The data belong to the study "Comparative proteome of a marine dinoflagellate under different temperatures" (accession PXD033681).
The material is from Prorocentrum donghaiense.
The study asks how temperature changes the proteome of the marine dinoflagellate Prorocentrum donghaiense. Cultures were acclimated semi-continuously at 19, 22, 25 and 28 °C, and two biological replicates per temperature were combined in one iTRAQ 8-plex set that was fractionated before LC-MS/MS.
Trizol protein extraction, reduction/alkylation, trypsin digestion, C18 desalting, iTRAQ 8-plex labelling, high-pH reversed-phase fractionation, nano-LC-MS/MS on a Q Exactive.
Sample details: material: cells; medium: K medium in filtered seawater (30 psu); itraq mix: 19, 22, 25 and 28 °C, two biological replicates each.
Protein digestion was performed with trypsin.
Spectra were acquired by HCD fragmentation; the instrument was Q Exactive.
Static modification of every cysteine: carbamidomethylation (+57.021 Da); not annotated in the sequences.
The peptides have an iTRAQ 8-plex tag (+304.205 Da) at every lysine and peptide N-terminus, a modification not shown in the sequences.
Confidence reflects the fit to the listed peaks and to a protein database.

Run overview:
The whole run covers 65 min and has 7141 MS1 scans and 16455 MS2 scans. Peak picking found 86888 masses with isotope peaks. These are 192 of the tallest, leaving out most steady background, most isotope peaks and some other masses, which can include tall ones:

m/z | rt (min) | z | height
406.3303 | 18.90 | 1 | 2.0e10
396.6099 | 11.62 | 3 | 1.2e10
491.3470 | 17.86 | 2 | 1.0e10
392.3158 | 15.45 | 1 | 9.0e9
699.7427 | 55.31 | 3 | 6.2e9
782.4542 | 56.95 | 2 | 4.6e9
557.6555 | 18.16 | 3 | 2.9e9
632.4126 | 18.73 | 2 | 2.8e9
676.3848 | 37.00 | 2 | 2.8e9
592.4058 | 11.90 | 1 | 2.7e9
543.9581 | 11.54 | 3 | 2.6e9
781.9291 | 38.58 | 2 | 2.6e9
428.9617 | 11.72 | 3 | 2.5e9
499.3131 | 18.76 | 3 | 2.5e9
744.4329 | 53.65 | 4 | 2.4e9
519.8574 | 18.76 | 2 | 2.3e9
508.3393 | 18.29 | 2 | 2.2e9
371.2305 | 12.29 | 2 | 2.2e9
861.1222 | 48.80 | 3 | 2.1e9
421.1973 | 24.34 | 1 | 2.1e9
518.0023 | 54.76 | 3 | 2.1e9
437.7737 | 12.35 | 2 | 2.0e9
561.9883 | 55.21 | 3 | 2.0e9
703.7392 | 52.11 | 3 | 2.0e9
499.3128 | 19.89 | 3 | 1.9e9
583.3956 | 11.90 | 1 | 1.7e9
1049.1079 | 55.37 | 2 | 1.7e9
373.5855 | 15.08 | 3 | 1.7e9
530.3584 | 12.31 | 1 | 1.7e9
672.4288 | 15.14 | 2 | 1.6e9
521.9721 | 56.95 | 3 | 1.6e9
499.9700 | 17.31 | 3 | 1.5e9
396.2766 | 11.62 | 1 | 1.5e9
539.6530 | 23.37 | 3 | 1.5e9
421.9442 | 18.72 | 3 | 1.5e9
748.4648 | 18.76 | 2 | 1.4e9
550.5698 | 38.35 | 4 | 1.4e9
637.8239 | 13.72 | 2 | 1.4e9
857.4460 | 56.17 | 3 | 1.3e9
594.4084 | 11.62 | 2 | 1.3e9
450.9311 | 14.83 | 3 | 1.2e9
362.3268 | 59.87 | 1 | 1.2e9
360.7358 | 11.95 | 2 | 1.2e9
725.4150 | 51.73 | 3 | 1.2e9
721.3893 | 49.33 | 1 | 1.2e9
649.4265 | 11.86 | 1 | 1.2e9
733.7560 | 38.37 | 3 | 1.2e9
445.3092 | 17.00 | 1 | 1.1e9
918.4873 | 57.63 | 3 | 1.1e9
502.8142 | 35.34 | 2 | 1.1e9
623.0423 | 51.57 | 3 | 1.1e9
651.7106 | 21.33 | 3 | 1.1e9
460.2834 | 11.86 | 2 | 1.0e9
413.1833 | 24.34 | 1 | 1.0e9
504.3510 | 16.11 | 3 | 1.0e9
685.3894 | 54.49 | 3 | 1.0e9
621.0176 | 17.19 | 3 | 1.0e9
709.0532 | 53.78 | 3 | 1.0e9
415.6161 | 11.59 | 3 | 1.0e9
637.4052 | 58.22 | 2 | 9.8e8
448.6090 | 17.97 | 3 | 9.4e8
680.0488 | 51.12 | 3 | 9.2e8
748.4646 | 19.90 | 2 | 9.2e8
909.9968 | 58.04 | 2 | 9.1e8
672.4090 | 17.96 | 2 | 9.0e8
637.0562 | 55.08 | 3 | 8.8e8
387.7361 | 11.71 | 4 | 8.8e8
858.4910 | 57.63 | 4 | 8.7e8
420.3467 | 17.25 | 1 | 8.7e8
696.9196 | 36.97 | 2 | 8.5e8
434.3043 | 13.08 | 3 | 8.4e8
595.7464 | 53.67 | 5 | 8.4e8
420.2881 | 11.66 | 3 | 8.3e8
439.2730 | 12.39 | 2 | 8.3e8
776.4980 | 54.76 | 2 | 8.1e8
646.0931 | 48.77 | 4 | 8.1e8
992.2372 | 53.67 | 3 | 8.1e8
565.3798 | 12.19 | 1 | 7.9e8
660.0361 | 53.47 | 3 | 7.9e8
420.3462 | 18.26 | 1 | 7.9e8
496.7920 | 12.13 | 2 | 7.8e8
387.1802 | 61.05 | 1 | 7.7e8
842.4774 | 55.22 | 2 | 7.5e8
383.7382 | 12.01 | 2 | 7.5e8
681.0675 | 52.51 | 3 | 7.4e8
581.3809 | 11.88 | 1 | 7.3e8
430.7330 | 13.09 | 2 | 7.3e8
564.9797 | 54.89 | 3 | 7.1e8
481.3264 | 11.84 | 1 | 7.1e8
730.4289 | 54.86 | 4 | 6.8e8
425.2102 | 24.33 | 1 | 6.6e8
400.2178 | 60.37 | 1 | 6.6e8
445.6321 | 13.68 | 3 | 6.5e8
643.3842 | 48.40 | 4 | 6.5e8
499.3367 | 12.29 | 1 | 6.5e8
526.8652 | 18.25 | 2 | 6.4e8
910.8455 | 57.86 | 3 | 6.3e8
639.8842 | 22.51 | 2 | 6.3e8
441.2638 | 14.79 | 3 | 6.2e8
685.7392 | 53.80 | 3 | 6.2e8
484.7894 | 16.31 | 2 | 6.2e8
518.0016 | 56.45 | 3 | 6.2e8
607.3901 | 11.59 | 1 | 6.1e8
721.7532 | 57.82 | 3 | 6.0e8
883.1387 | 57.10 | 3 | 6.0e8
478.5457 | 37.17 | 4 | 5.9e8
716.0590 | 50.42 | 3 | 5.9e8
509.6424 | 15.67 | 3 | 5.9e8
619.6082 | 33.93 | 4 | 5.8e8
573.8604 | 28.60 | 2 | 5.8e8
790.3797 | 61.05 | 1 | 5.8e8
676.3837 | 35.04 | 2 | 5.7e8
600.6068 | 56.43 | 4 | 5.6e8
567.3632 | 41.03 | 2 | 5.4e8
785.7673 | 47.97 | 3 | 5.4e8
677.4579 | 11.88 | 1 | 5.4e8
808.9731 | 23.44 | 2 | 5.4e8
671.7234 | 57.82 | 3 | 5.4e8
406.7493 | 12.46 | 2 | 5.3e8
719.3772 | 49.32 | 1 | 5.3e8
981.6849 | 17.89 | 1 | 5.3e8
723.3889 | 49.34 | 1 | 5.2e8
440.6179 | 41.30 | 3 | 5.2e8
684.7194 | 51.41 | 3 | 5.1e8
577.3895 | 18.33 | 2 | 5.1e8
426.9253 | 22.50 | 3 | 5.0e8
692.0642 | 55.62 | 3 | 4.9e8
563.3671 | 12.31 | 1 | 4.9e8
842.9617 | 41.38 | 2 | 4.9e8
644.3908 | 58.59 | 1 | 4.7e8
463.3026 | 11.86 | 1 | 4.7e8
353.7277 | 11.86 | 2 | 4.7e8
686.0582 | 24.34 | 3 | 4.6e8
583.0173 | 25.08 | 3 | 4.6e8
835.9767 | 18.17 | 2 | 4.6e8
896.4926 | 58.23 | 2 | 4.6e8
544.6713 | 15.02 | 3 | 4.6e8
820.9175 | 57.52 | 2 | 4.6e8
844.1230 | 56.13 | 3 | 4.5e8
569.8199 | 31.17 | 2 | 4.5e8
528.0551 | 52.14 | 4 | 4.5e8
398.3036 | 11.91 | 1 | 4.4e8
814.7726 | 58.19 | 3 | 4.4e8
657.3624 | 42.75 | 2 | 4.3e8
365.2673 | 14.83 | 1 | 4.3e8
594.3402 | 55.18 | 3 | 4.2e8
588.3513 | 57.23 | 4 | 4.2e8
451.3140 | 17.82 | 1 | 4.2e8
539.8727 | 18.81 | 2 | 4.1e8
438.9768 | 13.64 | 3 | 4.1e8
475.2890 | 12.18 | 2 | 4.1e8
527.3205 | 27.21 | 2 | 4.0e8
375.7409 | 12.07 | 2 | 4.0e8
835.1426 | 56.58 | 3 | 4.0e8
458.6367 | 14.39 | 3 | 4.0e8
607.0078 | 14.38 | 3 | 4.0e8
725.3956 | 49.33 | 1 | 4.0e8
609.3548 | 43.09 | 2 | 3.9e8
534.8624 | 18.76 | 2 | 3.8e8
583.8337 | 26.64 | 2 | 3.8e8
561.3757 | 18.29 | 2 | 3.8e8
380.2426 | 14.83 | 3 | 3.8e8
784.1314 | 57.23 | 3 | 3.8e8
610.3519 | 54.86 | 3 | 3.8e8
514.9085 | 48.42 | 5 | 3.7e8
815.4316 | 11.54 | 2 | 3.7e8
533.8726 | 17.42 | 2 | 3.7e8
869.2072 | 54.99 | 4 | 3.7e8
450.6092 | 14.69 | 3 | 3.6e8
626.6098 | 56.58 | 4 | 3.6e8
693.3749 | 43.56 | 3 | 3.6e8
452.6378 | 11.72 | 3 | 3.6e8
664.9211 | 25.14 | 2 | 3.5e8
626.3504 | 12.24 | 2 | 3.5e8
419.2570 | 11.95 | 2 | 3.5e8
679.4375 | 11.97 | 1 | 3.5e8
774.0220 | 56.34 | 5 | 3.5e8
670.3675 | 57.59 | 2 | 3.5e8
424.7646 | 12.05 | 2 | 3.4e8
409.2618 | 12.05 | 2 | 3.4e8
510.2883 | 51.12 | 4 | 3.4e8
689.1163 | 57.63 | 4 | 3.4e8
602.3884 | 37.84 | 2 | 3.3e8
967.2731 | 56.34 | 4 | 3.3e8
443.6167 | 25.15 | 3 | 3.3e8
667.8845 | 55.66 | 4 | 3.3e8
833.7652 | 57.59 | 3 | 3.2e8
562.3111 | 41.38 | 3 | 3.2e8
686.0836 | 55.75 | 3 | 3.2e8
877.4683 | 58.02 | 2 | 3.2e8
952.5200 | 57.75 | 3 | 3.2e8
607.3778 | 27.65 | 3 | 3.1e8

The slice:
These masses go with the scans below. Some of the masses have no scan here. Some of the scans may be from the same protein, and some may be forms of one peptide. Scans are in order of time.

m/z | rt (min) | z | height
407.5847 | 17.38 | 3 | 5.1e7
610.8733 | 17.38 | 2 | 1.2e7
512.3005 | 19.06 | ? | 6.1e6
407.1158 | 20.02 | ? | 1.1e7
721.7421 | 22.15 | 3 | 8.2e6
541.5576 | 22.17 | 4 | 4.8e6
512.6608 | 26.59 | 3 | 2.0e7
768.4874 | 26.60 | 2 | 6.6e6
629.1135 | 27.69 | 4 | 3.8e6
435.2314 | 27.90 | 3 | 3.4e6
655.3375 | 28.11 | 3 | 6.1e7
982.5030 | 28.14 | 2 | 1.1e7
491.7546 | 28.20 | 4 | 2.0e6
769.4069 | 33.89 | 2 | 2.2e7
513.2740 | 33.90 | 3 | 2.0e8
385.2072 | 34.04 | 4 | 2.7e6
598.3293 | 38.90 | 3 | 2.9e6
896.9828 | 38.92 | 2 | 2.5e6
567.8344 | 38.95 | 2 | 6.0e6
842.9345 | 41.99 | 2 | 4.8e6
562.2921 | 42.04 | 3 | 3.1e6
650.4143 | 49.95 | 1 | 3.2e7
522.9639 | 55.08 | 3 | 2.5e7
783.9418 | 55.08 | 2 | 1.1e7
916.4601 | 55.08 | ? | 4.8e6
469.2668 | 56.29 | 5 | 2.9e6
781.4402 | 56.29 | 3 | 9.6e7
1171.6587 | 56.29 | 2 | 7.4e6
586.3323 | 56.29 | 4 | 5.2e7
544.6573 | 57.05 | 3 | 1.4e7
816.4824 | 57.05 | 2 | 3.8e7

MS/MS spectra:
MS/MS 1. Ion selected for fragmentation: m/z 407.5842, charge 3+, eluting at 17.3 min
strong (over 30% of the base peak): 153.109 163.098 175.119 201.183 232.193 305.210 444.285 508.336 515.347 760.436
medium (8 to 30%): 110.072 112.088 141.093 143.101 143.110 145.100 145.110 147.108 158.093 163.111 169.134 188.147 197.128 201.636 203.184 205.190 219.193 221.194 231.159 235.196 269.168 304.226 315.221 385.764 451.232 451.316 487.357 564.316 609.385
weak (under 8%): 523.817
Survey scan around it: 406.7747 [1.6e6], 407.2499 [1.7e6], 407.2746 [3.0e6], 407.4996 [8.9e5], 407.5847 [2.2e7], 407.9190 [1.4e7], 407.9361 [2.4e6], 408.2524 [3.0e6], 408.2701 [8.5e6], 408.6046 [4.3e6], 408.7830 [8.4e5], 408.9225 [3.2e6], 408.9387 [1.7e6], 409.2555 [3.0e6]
Proposed peptides:
1. RPVLFER (0.95)
Peak identities: 112.09 R-17 immonium, 158.09 y1-17, 175.12 y1, 231.16 b1(2+), 305.21 whole tag, 385.76 b4(2+), 451.23 y3, 523.82 b6(2+), 564.32 y4, 760.44 y6

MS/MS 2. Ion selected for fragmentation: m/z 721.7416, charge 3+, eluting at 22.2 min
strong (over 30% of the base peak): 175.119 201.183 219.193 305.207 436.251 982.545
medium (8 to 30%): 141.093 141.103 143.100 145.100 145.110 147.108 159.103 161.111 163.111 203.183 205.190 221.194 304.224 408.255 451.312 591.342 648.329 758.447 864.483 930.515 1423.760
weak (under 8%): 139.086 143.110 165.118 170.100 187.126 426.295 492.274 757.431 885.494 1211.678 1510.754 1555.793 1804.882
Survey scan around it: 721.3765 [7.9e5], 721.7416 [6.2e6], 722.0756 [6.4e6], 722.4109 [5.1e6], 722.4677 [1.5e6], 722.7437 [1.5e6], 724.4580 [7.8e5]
Proposed peptides:
1. MPDTKPQNQNILR (0.90)
Peak identities: 175.12 y1, 408.26 a1, 436.25 b1, 591.34 b5(2+), 648.33 b3, 757.43 y6, 758.45 y10(2+), 864.48 y12(2+), 885.49 y7, 982.55 y8

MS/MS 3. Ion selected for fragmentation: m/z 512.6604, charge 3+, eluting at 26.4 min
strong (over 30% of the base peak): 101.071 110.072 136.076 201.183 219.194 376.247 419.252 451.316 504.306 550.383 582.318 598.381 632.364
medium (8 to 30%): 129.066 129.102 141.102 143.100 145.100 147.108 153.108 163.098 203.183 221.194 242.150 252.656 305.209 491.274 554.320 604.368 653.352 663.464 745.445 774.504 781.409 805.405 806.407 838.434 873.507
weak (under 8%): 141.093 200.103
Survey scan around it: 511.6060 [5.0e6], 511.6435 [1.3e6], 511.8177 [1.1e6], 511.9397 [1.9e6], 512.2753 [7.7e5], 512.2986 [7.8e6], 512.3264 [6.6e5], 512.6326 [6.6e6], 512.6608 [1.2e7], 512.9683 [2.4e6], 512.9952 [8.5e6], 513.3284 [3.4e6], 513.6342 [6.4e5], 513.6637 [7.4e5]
Proposed peptides:
1. AQQLQIVK (0.99)
Peak identities: 101.07 Q immonium, 305.21 whole tag, 376.25 b1, 451.32 y1, 504.31 b2, 550.38 y2, 604.37 a3, 632.36 b3, 663.46 y3, 745.45 b4, 774.50 y4-17, 873.51 b5

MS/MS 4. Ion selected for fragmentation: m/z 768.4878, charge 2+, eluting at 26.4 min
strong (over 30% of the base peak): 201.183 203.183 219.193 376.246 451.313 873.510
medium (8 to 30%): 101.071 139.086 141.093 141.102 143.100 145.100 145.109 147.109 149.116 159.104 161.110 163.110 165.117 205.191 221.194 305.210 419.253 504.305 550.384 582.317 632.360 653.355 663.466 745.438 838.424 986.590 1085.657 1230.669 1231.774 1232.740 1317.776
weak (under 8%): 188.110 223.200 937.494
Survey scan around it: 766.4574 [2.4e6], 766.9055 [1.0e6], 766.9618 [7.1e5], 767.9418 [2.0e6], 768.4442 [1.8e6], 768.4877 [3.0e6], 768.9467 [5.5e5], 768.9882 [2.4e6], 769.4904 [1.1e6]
The same neutral mass as scan 3, in a different charge state and at about the same time. Recurring here: that scan's b1, b2, b3, b4, b5, y1, y2 and y3.
Proposed peptides:
1. AQQLQIVK (0.99)
Peak identities: 101.07 Q immonium, 305.21 whole tag, 376.25 b1, 451.31 y1, 504.31 b2, 550.38 y2, 632.36 b3, 663.47 y3, 745.44 b4, 873.51 b5, 986.59 b6, 1085.66 b7

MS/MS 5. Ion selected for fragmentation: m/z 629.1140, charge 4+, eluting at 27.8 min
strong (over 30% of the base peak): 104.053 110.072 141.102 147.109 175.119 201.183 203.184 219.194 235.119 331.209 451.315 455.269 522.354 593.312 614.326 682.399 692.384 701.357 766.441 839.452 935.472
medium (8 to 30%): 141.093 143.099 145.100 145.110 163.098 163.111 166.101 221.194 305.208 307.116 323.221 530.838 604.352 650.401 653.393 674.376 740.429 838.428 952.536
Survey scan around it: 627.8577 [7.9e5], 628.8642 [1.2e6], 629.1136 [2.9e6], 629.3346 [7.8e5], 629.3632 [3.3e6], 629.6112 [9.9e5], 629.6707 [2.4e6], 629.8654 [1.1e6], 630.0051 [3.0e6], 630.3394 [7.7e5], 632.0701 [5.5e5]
Proposed peptides:
1. KHSVM[+15.9949]VGPALESMAK (0.99)
Peak identities: 104.05 M immonium, 110.07 H immonium, 451.32 y1, 455.27 b7(3+), 522.35 y2, 530.84 b4(2+), 604.35 b5(2+), 653.39 y3, 682.40 b7(2+), 740.43 y4, 766.44 b9(2+)

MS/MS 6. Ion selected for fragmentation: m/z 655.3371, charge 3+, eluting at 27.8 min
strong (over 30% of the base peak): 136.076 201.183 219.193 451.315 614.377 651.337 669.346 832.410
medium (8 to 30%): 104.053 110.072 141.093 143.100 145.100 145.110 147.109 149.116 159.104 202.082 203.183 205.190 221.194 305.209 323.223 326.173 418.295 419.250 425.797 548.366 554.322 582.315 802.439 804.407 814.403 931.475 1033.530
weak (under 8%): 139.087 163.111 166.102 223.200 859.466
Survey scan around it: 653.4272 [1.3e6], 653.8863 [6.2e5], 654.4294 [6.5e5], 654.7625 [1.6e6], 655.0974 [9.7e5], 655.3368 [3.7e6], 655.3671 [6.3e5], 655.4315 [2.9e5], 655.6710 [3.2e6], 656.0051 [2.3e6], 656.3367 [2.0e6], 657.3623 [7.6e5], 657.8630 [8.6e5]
Proposed peptides:
1. NYSYVSSGGMYK (0.99)
Peak identities: 104.05 M immonium, 136.08 Y immonium, 202.08 SGG internal, 305.21 whole tag, 419.25 b1, 451.32 y1, 554.32 a2, 582.32 b2, 614.38 y2, 651.34 b3-18, 669.35 b3, 802.44 y4, 814.40 b4-18, 832.41 b4, 859.47 y5, 931.48 b5, 1033.53 y7

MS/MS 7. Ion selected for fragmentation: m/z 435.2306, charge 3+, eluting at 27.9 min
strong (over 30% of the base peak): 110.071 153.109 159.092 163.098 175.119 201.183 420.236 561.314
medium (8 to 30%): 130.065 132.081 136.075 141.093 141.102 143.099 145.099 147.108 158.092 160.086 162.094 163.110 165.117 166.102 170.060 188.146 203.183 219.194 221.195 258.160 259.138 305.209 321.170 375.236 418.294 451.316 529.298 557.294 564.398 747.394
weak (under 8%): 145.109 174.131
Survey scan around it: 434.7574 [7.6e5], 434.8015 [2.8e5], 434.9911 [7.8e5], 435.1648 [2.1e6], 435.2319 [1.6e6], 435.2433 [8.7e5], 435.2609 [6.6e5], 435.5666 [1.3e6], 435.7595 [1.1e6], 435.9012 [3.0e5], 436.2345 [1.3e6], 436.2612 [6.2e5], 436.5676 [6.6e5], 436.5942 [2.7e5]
Proposed peptides: unknown

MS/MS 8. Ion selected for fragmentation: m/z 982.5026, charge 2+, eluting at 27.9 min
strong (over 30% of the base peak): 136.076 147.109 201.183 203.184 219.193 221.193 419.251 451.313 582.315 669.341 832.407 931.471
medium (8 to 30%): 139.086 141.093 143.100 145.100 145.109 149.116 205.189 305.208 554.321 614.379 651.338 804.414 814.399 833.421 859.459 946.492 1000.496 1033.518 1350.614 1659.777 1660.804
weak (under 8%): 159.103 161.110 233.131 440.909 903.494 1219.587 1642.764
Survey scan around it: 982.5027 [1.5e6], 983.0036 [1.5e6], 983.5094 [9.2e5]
Same neutral mass as scan 6, at another charge and at about the same time. The peaks in common include scan 6's b2, b3, b4, b5, y1, y2, y5 and y7.
Proposed peptides:
1. NYSYVSSGGMYK (0.99)
Peak identities: 136.08 Y immonium, 305.21 whole tag, 419.25 b1, 451.31 y1, 554.32 a2, 582.32 b2, 614.38 y2, 651.34 b3-18, 669.34 b3, 804.41 a4, 814.40 b4-18, 832.41 b4, 859.46 y5, 931.47 b5, 946.49 y6, 1000.50 b6-18, 1033.52 y7, 1219.59 b9, 1350.61 b10

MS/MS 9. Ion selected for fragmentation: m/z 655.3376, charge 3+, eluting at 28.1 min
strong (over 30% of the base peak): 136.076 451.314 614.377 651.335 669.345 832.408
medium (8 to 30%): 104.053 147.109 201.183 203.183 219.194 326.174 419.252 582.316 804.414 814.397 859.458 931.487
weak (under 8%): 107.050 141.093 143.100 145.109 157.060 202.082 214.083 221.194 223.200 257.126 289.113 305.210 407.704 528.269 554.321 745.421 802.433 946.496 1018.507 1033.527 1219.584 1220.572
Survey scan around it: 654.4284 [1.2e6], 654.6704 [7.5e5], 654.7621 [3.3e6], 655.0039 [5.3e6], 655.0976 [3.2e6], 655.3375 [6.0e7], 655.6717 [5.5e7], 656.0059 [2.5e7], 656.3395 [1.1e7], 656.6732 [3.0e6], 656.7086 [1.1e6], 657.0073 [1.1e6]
The same neutral mass as scan 8, in a different charge state and at about the same time. The peaks in common include scan 8's b4, b5, b9, y1, y2, y5, y6 and y7.
Proposed peptides:
1. NYSYVSSGGMYK (0.99)
Peak identities: 104.05 M immonium, 136.08 Y immonium, 202.08 SGG internal, 289.11 SSGG internal, 305.21 whole tag, 419.25 b1, 451.31 y1, 554.32 a2, 582.32 b2, 614.38 y2, 651.34 b3-18, 669.35 b3, 745.42 y3, 802.43 y4, 804.41 a4, 814.40 b4-18, 832.41 b4, 859.46 y5, 931.49 b5, 946.50 y6, 1018.51 b6, 1033.53 y7, 1219.58 b9

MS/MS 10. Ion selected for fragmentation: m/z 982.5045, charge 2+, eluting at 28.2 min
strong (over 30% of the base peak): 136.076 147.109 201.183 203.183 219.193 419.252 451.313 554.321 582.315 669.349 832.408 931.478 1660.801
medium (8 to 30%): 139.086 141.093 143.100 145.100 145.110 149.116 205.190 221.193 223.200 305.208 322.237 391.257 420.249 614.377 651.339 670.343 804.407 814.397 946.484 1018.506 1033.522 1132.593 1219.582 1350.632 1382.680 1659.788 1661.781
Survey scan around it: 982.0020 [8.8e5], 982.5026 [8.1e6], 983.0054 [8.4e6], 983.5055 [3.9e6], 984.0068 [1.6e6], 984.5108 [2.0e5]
Same neutral mass as scan 9, in a different charge state and at about the same time. The peaks in common include that scan's b4, b5, b6, b9, y1, y2, y6 and y7.
Proposed peptides:
1. NYSYVSSGGMYK (0.99)
Peak identities: 136.08 Y immonium, 305.21 whole tag, 391.26 a1, 419.25 b1, 451.31 y1, 554.32 a2, 582.32 b2, 614.38 y2, 651.34 b3-18, 669.35 b3, 814.40 b4-18, 832.41 b4, 931.48 b5, 946.48 y6, 1018.51 b6, 1033.52 y7, 1132.59 y8, 1219.58 b9, 1350.63 b10, 1382.68 y10

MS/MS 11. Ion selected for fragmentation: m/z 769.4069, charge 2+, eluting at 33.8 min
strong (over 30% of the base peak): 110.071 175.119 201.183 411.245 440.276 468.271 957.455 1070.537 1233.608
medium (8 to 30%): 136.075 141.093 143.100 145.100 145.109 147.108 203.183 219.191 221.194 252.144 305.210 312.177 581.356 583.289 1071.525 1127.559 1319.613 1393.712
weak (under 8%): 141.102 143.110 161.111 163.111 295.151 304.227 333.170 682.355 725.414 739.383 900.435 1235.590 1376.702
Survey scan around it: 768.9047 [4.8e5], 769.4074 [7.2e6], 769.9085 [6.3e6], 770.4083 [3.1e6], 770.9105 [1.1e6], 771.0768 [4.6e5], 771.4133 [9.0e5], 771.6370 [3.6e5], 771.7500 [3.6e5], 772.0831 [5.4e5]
Proposed peptides:
1. YIGSMVGDVHR (0.99)
Peak identities: 110.07 H immonium, 136.08 Y immonium, 175.12 y1, 295.15 y2-17, 305.21 whole tag, 312.18 y2, 333.17 y6-17(2+), 411.25 y3, 440.28 a1, 468.27 b1, 581.36 b2, 583.29 y5, 682.36 y6, 725.41 b4, 900.44 y8, 957.46 y9, 1070.54 y10, 1127.56 b8

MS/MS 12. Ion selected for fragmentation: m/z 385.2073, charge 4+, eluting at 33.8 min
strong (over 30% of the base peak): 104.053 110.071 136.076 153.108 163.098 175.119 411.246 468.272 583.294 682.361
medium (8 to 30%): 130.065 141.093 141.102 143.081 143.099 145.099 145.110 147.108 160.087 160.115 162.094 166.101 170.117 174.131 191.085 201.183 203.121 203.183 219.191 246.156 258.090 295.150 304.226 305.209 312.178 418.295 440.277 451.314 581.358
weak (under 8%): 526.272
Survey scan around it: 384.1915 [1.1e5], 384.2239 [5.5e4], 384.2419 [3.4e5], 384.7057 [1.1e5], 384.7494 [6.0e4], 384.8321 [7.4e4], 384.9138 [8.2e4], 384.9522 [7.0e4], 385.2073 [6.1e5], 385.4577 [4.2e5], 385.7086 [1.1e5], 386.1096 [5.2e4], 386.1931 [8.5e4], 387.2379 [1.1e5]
The same neutral mass as scan 11, in a different charge state and at about the same time. Shared peaks include scan 11's b1, b2, y1, y2, y3, y5 and y6.
Proposed peptides:
1. YIGSMVGDVHR (0.99)
Peak identities: 104.05 M immonium, 110.07 H immonium, 136.08 Y immonium, 175.12 y1, 295.15 y2-17, 312.18 y2, 411.25 y3, 440.28 a1, 468.27 b1, 526.27 y4, 581.36 b2, 583.29 y5, 682.36 y6

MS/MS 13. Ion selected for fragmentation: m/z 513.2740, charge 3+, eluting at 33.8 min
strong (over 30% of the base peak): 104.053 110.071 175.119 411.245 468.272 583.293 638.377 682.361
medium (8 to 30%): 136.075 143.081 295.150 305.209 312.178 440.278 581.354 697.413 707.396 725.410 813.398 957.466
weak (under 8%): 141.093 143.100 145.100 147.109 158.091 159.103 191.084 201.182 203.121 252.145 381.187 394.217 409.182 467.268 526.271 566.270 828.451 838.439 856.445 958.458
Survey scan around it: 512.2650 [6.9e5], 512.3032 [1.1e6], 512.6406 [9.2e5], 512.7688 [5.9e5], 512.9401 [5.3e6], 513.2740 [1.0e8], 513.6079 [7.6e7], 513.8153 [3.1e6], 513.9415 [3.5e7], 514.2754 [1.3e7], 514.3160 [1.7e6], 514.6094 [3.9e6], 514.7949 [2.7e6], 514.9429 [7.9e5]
The same neutral mass as scan 12, in a different charge state and at about the same time. Recurring here: that scan's b1, b2, y1, y2, y3, y4, y5 and y6.
Proposed peptides:
1. YIGSMVGDVHR (0.99)
Peak identities: 104.05 M immonium, 110.07 H immonium, 136.08 Y immonium, 158.09 y1-17, 175.12 y1, 295.15 y2-17, 305.21 whole tag, 312.18 y2, 394.22 y3-17, 409.18 GDVH internal, 411.25 y3, 440.28 a1, 468.27 b1, 526.27 y4, 566.27 y5-17, 581.35 b2, 583.29 y5, 638.38 b3, 682.36 y6, 697.41 a4, 707.40 b4-18, 725.41 b4, 813.40 y7, 828.45 a5, 838.44 b5-18, 856.45 b5, 957.47 y9

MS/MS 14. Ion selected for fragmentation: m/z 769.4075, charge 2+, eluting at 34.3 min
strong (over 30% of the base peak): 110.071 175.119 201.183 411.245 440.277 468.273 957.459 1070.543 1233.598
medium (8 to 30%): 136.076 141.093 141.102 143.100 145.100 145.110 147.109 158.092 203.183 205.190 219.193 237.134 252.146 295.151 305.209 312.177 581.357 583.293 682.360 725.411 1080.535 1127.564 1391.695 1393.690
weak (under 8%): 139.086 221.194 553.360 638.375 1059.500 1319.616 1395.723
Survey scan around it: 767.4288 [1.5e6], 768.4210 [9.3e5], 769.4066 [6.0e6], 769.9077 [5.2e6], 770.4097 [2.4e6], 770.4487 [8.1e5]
Same neutral mass as scan 13, in a different charge state and at about the same time. Recurring here: that scan's b3, b4, y1, y2, y3, y5, y6 and y9.
Proposed peptides:
1. YIGSMVGDVHR (0.99)
Peak identities: 110.07 H immonium, 136.08 Y immonium, 158.09 y1-17, 175.12 y1, 237.13 VH internal, 295.15 y2-17, 305.21 whole tag, 312.18 y2, 411.25 y3, 440.28 a1, 468.27 b1, 553.36 a2, 581.36 b2, 583.29 y5, 638.38 b3, 682.36 y6, 725.41 b4, 957.46 y9, 1070.54 y10, 1127.56 b8

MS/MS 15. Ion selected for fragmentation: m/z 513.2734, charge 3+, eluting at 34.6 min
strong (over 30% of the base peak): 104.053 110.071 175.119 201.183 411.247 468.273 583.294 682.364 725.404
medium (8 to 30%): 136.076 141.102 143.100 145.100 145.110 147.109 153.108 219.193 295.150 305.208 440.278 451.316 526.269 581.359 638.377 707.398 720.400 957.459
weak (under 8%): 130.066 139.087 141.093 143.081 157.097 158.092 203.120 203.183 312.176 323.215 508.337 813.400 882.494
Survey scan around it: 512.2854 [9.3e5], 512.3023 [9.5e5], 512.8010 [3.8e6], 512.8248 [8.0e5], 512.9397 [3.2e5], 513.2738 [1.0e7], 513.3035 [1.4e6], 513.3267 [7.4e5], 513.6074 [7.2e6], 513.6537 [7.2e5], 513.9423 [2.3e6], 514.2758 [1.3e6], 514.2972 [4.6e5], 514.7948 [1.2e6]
Same neutral mass as scan 11, in a different charge state. Shared peaks include that scan's b2, b4, y1, y2, y3, y5, y6 and y9.
Proposed peptides:
1. YIGSMVGDVHR (0.99)
Peak identities: 104.05 M immonium, 110.07 H immonium, 136.08 Y immonium, 157.10 VG internal, 158.09 y1-17, 175.12 y1, 295.15 y2-17, 312.18 y2, 411.25 y3, 440.28 a1, 468.27 b1, 526.27 y4, 581.36 b2, 583.29 y5, 638.38 b3, 682.36 y6, 707.40 b4-18, 725.40 b4, 813.40 y7, 957.46 y9

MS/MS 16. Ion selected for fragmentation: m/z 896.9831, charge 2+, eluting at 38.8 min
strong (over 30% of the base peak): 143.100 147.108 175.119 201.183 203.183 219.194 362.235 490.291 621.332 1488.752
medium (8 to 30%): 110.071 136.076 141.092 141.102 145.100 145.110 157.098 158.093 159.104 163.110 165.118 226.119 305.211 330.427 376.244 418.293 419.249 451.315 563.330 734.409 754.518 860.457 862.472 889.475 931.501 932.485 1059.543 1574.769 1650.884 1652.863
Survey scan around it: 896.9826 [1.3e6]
Proposed peptides:
1. GGAMIQALQGQTGTR (0.99)
Peak identities: 158.09 y1-17, 175.12 y1, 305.21 whole tag, 362.24 b1, 419.25 b2, 490.29 b3, 621.33 b4, 734.41 b5, 860.46 y8, 862.47 b6, 931.50 y9, 1059.54 y10

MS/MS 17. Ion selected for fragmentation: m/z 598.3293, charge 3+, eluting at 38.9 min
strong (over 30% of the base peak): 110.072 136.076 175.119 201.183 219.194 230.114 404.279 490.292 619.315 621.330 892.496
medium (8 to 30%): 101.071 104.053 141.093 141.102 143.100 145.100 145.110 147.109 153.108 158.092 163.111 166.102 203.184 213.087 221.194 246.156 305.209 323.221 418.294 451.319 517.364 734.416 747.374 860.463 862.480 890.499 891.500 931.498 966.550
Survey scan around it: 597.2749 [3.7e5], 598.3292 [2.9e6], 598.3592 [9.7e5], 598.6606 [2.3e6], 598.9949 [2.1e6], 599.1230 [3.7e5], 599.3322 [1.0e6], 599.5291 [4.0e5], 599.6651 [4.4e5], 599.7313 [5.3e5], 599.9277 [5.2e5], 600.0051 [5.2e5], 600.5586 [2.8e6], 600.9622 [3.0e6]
Same neutral mass as scan 16, in a different charge state and at about the same time. Shared peaks include scan 16's b3, b4, b5, b6, y1, y8 and y9.
Proposed peptides:
1. GGAMIQALQGQTGTR (0.90)
Peak identities: 101.07 Q immonium, 104.05 M immonium, 158.09 y1-17, 175.12 y1, 490.29 b3, 619.32 y6, 621.33 b4, 734.42 b5, 747.37 y7, 860.46 y8, 862.48 b6, 931.50 y9

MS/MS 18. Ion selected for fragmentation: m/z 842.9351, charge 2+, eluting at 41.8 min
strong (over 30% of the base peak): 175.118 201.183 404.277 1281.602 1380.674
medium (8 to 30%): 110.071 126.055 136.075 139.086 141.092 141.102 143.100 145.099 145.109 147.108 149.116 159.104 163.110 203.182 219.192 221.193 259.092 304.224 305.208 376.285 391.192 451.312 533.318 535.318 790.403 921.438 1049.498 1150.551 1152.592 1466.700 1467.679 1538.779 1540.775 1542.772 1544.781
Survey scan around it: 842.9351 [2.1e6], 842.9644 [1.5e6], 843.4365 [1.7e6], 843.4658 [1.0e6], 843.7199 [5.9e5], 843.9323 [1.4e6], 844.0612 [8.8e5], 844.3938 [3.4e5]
Proposed peptides:
1. VMTQMTQAVSER (0.99)
Peak identities: 175.12 y1, 376.29 a1, 391.19 y3, 404.28 b1, 535.32 b2, 790.40 y7, 921.44 y8, 1049.50 y9, 1150.55 y10, 1281.60 y11

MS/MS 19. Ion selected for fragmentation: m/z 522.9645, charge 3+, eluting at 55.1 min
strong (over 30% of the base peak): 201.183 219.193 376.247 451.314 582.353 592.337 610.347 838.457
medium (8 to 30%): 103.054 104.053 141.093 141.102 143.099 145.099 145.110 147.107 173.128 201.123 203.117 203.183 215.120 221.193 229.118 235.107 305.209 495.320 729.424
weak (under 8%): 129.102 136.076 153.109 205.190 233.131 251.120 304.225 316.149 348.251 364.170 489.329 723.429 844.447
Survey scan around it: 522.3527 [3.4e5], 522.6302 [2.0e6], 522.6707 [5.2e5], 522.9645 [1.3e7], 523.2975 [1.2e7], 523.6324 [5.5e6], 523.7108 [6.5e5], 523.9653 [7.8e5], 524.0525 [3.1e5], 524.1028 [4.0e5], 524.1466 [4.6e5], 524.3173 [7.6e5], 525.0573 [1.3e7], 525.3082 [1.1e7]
Proposed peptides:
1. AFSLDFMK (0.99)
Peak identities: 104.05 M immonium, 173.13 SL-28 internal, 201.12 SL internal, 229.12 LD internal, 235.11 FS internal, 305.21 whole tag, 316.15 SLD internal, 348.25 a1, 376.25 b1, 451.31 y1, 495.32 a2, 582.35 y2, 592.34 b3-18, 610.35 b3, 723.43 b4, 729.42 y3, 838.46 b5, 844.45 y4

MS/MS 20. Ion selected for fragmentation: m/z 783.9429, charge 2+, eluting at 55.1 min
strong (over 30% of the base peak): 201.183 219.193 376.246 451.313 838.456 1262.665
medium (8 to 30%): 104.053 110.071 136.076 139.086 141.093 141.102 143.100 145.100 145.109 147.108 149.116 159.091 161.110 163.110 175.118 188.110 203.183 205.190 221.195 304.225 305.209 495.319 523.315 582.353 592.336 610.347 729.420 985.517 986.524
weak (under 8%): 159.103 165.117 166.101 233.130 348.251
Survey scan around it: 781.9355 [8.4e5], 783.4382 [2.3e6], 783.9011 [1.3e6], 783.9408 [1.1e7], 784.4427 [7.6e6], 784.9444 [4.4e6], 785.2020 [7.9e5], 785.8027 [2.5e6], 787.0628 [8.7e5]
Same neutral mass as scan 19, at another charge and at about the same time. Recurring here: scan 19's b1, b3, b5, y1, y2 and y3.
Proposed peptides:
1. AFSLDFMK (0.99)
Peak identities: 104.05 M immonium, 305.21 whole tag, 348.25 a1, 376.25 b1, 451.31 y1, 495.32 a2, 523.32 b2, 582.35 y2, 592.34 b3-18, 610.35 b3, 729.42 y3, 838.46 b5, 985.52 b6, 986.52 b6 M+1

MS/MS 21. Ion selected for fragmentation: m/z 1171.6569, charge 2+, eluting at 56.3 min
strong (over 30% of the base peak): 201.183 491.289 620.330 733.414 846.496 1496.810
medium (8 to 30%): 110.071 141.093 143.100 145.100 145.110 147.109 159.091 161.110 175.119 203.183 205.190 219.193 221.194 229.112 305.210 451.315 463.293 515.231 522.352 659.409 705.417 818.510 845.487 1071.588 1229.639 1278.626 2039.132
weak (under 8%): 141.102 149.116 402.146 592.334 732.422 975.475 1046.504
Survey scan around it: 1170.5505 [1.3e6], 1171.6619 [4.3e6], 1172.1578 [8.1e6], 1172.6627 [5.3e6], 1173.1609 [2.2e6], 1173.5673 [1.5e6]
Proposed peptides:
1. WELIPGIASPEWHAK (0.99)
Peak identities: 110.07 H immonium, 159.09 W immonium, 305.21 whole tag, 451.32 y1, 463.29 a1, 491.29 b1, 522.35 y2, 592.33 a2, 620.33 b2, 659.41 y3, 705.42 a3, 733.41 b3, 845.49 y4, 846.50 b4, 1071.59 y6, 1229.64 y8, 1496.81 y11

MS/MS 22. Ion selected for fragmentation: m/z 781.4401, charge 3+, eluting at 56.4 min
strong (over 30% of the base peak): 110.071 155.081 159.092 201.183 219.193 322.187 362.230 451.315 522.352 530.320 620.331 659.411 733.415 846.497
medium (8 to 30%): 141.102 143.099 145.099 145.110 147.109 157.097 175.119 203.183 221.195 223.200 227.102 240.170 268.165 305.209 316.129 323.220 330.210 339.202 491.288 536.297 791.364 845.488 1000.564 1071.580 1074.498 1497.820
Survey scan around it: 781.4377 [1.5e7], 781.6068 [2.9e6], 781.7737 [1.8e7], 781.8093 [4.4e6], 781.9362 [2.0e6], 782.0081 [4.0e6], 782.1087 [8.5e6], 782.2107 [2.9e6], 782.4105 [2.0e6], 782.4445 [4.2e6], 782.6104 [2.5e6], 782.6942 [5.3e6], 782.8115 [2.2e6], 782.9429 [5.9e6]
The same neutral mass as scan 21, at another charge and at about the same time. Recurring here: that scan's b2, b3, b4, y1, y2, y3, y4 and y6.
Proposed peptides:
1. WELIPGIASPEWHAK (0.99)
Peak identities: 110.07 H immonium, 155.08 PG internal, 159.09 W immonium, 227.10 PE internal, 268.17 IPG internal, 305.21 whole tag, 316.13 EW internal, 330.21 y3(2+), 339.20 PGIA internal, 451.32 y1, 491.29 b1, 522.35 y2, 536.30 y6(2+), 620.33 b2, 659.41 y3, 733.42 b3, 845.49 y4, 846.50 b4, 1000.56 b6, 1071.58 y6, 1497.82 b11

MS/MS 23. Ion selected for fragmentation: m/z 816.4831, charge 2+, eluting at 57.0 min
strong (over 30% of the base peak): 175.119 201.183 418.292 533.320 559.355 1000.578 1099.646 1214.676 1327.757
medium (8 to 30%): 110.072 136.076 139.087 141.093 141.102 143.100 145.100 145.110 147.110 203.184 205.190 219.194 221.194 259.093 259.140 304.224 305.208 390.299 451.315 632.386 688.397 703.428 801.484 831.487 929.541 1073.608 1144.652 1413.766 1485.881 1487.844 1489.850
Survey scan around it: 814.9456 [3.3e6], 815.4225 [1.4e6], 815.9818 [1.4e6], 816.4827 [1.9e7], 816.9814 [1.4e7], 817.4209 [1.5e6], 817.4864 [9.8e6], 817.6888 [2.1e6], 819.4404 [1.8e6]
Proposed peptides:
1. LDVAQLEALVTR (0.99)
Peak identities: 175.12 y1, 259.14 y2-17, 390.30 a1, 418.29 b1, 533.32 b2, 559.36 y5, 632.39 b3, 688.40 y6, 703.43 b4, 801.48 y7, 831.49 b5, 929.54 y8, 1000.58 y9, 1073.61 b7, 1099.65 y10, 1144.65 b8, 1214.68 y11

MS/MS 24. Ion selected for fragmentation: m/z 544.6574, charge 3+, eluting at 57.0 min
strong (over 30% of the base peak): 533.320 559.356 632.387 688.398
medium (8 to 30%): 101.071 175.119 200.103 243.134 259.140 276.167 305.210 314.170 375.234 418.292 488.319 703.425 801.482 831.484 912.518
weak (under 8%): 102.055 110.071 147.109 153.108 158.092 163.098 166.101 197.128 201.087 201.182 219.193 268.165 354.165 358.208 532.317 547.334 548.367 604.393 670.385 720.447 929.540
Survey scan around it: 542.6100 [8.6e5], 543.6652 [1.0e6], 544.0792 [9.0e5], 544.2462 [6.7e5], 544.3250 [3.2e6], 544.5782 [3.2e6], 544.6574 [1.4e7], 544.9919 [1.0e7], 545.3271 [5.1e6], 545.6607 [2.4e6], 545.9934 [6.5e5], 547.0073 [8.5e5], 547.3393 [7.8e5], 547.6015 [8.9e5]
The same neutral mass as scan 23, at another charge and at about the same time. The peaks in common include that scan's b3, b4, b5, y1, y5, y6, y7 and y8.
Proposed peptides:
1. LDVAQLEALVTR (0.99)
Peak identities: 101.07 Q immonium, 102.06 E immonium, 158.09 y1-17, 175.12 y1, 200.10 AQ internal, 201.09 EA internal, 243.13 LE internal, 259.14 y2-17, 276.17 y2, 305.21 whole tag, 314.17 LEA internal, 358.21 y3-17, 375.23 y3, 418.29 b1, 488.32 y4, 533.32 b2, 559.36 y5, 604.39 a3, 632.39 b3, 670.39 y6-18, 688.40 y6, 703.43 b4, 801.48 y7, 831.48 b5, 912.52 y8-17, 929.54 y8

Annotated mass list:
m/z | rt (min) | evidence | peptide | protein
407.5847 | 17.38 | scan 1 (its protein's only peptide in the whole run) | RPVLFER | Uncharacterized protein (A0ABN9TJC8) (rests on one peptide)
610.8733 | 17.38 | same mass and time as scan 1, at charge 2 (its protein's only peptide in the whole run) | RPVLFER | Uncharacterized protein (A0ABN9TJC8) (rests on one peptide)
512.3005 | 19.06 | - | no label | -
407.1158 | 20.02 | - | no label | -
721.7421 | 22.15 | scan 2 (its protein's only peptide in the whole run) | MPDTKPQNQNILR | B30.2/SPRY domain-containing protein (A0ABN9VIH8) (rests on one peptide)
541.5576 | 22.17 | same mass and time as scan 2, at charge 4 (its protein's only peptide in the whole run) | MPDTKPQNQNILR | B30.2/SPRY domain-containing protein (A0ABN9VIH8) (rests on one peptide)
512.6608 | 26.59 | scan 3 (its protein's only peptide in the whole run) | AQQLQIVK | Uncharacterized protein (A0ABN9WR71) (rests on one peptide)
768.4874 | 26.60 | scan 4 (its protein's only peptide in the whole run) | AQQLQIVK | Uncharacterized protein (A0ABN9WR71) (rests on one peptide)
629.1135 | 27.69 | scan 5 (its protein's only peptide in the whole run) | KHSVM[+15.9949]VGPALESMAK | Caffeoyl-CoA O-methyltransferase (A0ABN9QDI3) (rests on one peptide)
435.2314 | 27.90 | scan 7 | no label | -
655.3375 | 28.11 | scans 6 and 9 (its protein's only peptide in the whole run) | NYSYVSSGGMYK | NAD(P)-binding domain-containing protein (A0ABN9T9J2) (rests on one peptide)
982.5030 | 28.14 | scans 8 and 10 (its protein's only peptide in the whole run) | NYSYVSSGGMYK | NAD(P)-binding domain-containing protein (A0ABN9T9J2) (rests on one peptide)
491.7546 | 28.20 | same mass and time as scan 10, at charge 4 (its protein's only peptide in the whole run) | NYSYVSSGGMYK | NAD(P)-binding domain-containing protein (A0ABN9T9J2) (rests on one peptide)
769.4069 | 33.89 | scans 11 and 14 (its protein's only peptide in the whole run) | YIGSMVGDVHR | fructose-bisphosphatase (A0ABN9UGV3) (rests on one peptide)
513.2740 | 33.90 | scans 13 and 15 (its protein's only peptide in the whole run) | YIGSMVGDVHR | fructose-bisphosphatase (A0ABN9UGV3) (rests on one peptide)
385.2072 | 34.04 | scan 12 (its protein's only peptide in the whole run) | YIGSMVGDVHR | fructose-bisphosphatase (A0ABN9UGV3) (rests on one peptide)
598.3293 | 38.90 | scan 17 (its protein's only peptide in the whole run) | GGAMIQALQGQTGTR | K Homology domain-containing protein (A0ABN9W9C3) (rests on one peptide)
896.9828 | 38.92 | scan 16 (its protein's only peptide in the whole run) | GGAMIQALQGQTGTR | K Homology domain-containing protein (A0ABN9W9C3) (rests on one peptide)
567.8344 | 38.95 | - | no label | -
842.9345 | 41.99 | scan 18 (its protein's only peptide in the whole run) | VMTQMTQAVSER | Centrosomal protein of 162 kDa (A0ABN9QDH4) (rests on one peptide)
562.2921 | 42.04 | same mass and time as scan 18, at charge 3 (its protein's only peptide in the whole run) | VMTQMTQAVSER | Centrosomal protein of 162 kDa (A0ABN9QDH4) (rests on one peptide)
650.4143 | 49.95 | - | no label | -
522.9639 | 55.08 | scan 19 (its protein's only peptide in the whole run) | AFSLDFMK | Carboxypeptidase (A0ABN9QVX1) (rests on one peptide)
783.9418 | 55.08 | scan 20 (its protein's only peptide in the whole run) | AFSLDFMK | Carboxypeptidase (A0ABN9QVX1) (rests on one peptide)
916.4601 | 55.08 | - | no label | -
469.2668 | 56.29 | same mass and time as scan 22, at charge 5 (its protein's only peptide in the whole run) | WELIPGIASPEWHAK | Uncharacterized protein (A0ABN9YDU7) (rests on one peptide)
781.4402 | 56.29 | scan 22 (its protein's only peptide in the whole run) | WELIPGIASPEWHAK | Uncharacterized protein (A0ABN9YDU7) (rests on one peptide)
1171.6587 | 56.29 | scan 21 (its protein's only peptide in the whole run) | WELIPGIASPEWHAK | Uncharacterized protein (A0ABN9YDU7) (rests on one peptide)
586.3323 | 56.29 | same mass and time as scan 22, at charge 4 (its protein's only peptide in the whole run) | WELIPGIASPEWHAK | Uncharacterized protein (A0ABN9YDU7) (rests on one peptide)
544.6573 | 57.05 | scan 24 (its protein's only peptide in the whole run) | LDVAQLEALVTR | Uncharacterized protein (A0ABN9XHP5) (rests on one peptide)
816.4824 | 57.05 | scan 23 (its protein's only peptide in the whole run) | LDVAQLEALVTR | Uncharacterized protein (A0ABN9XHP5) (rests on one peptide)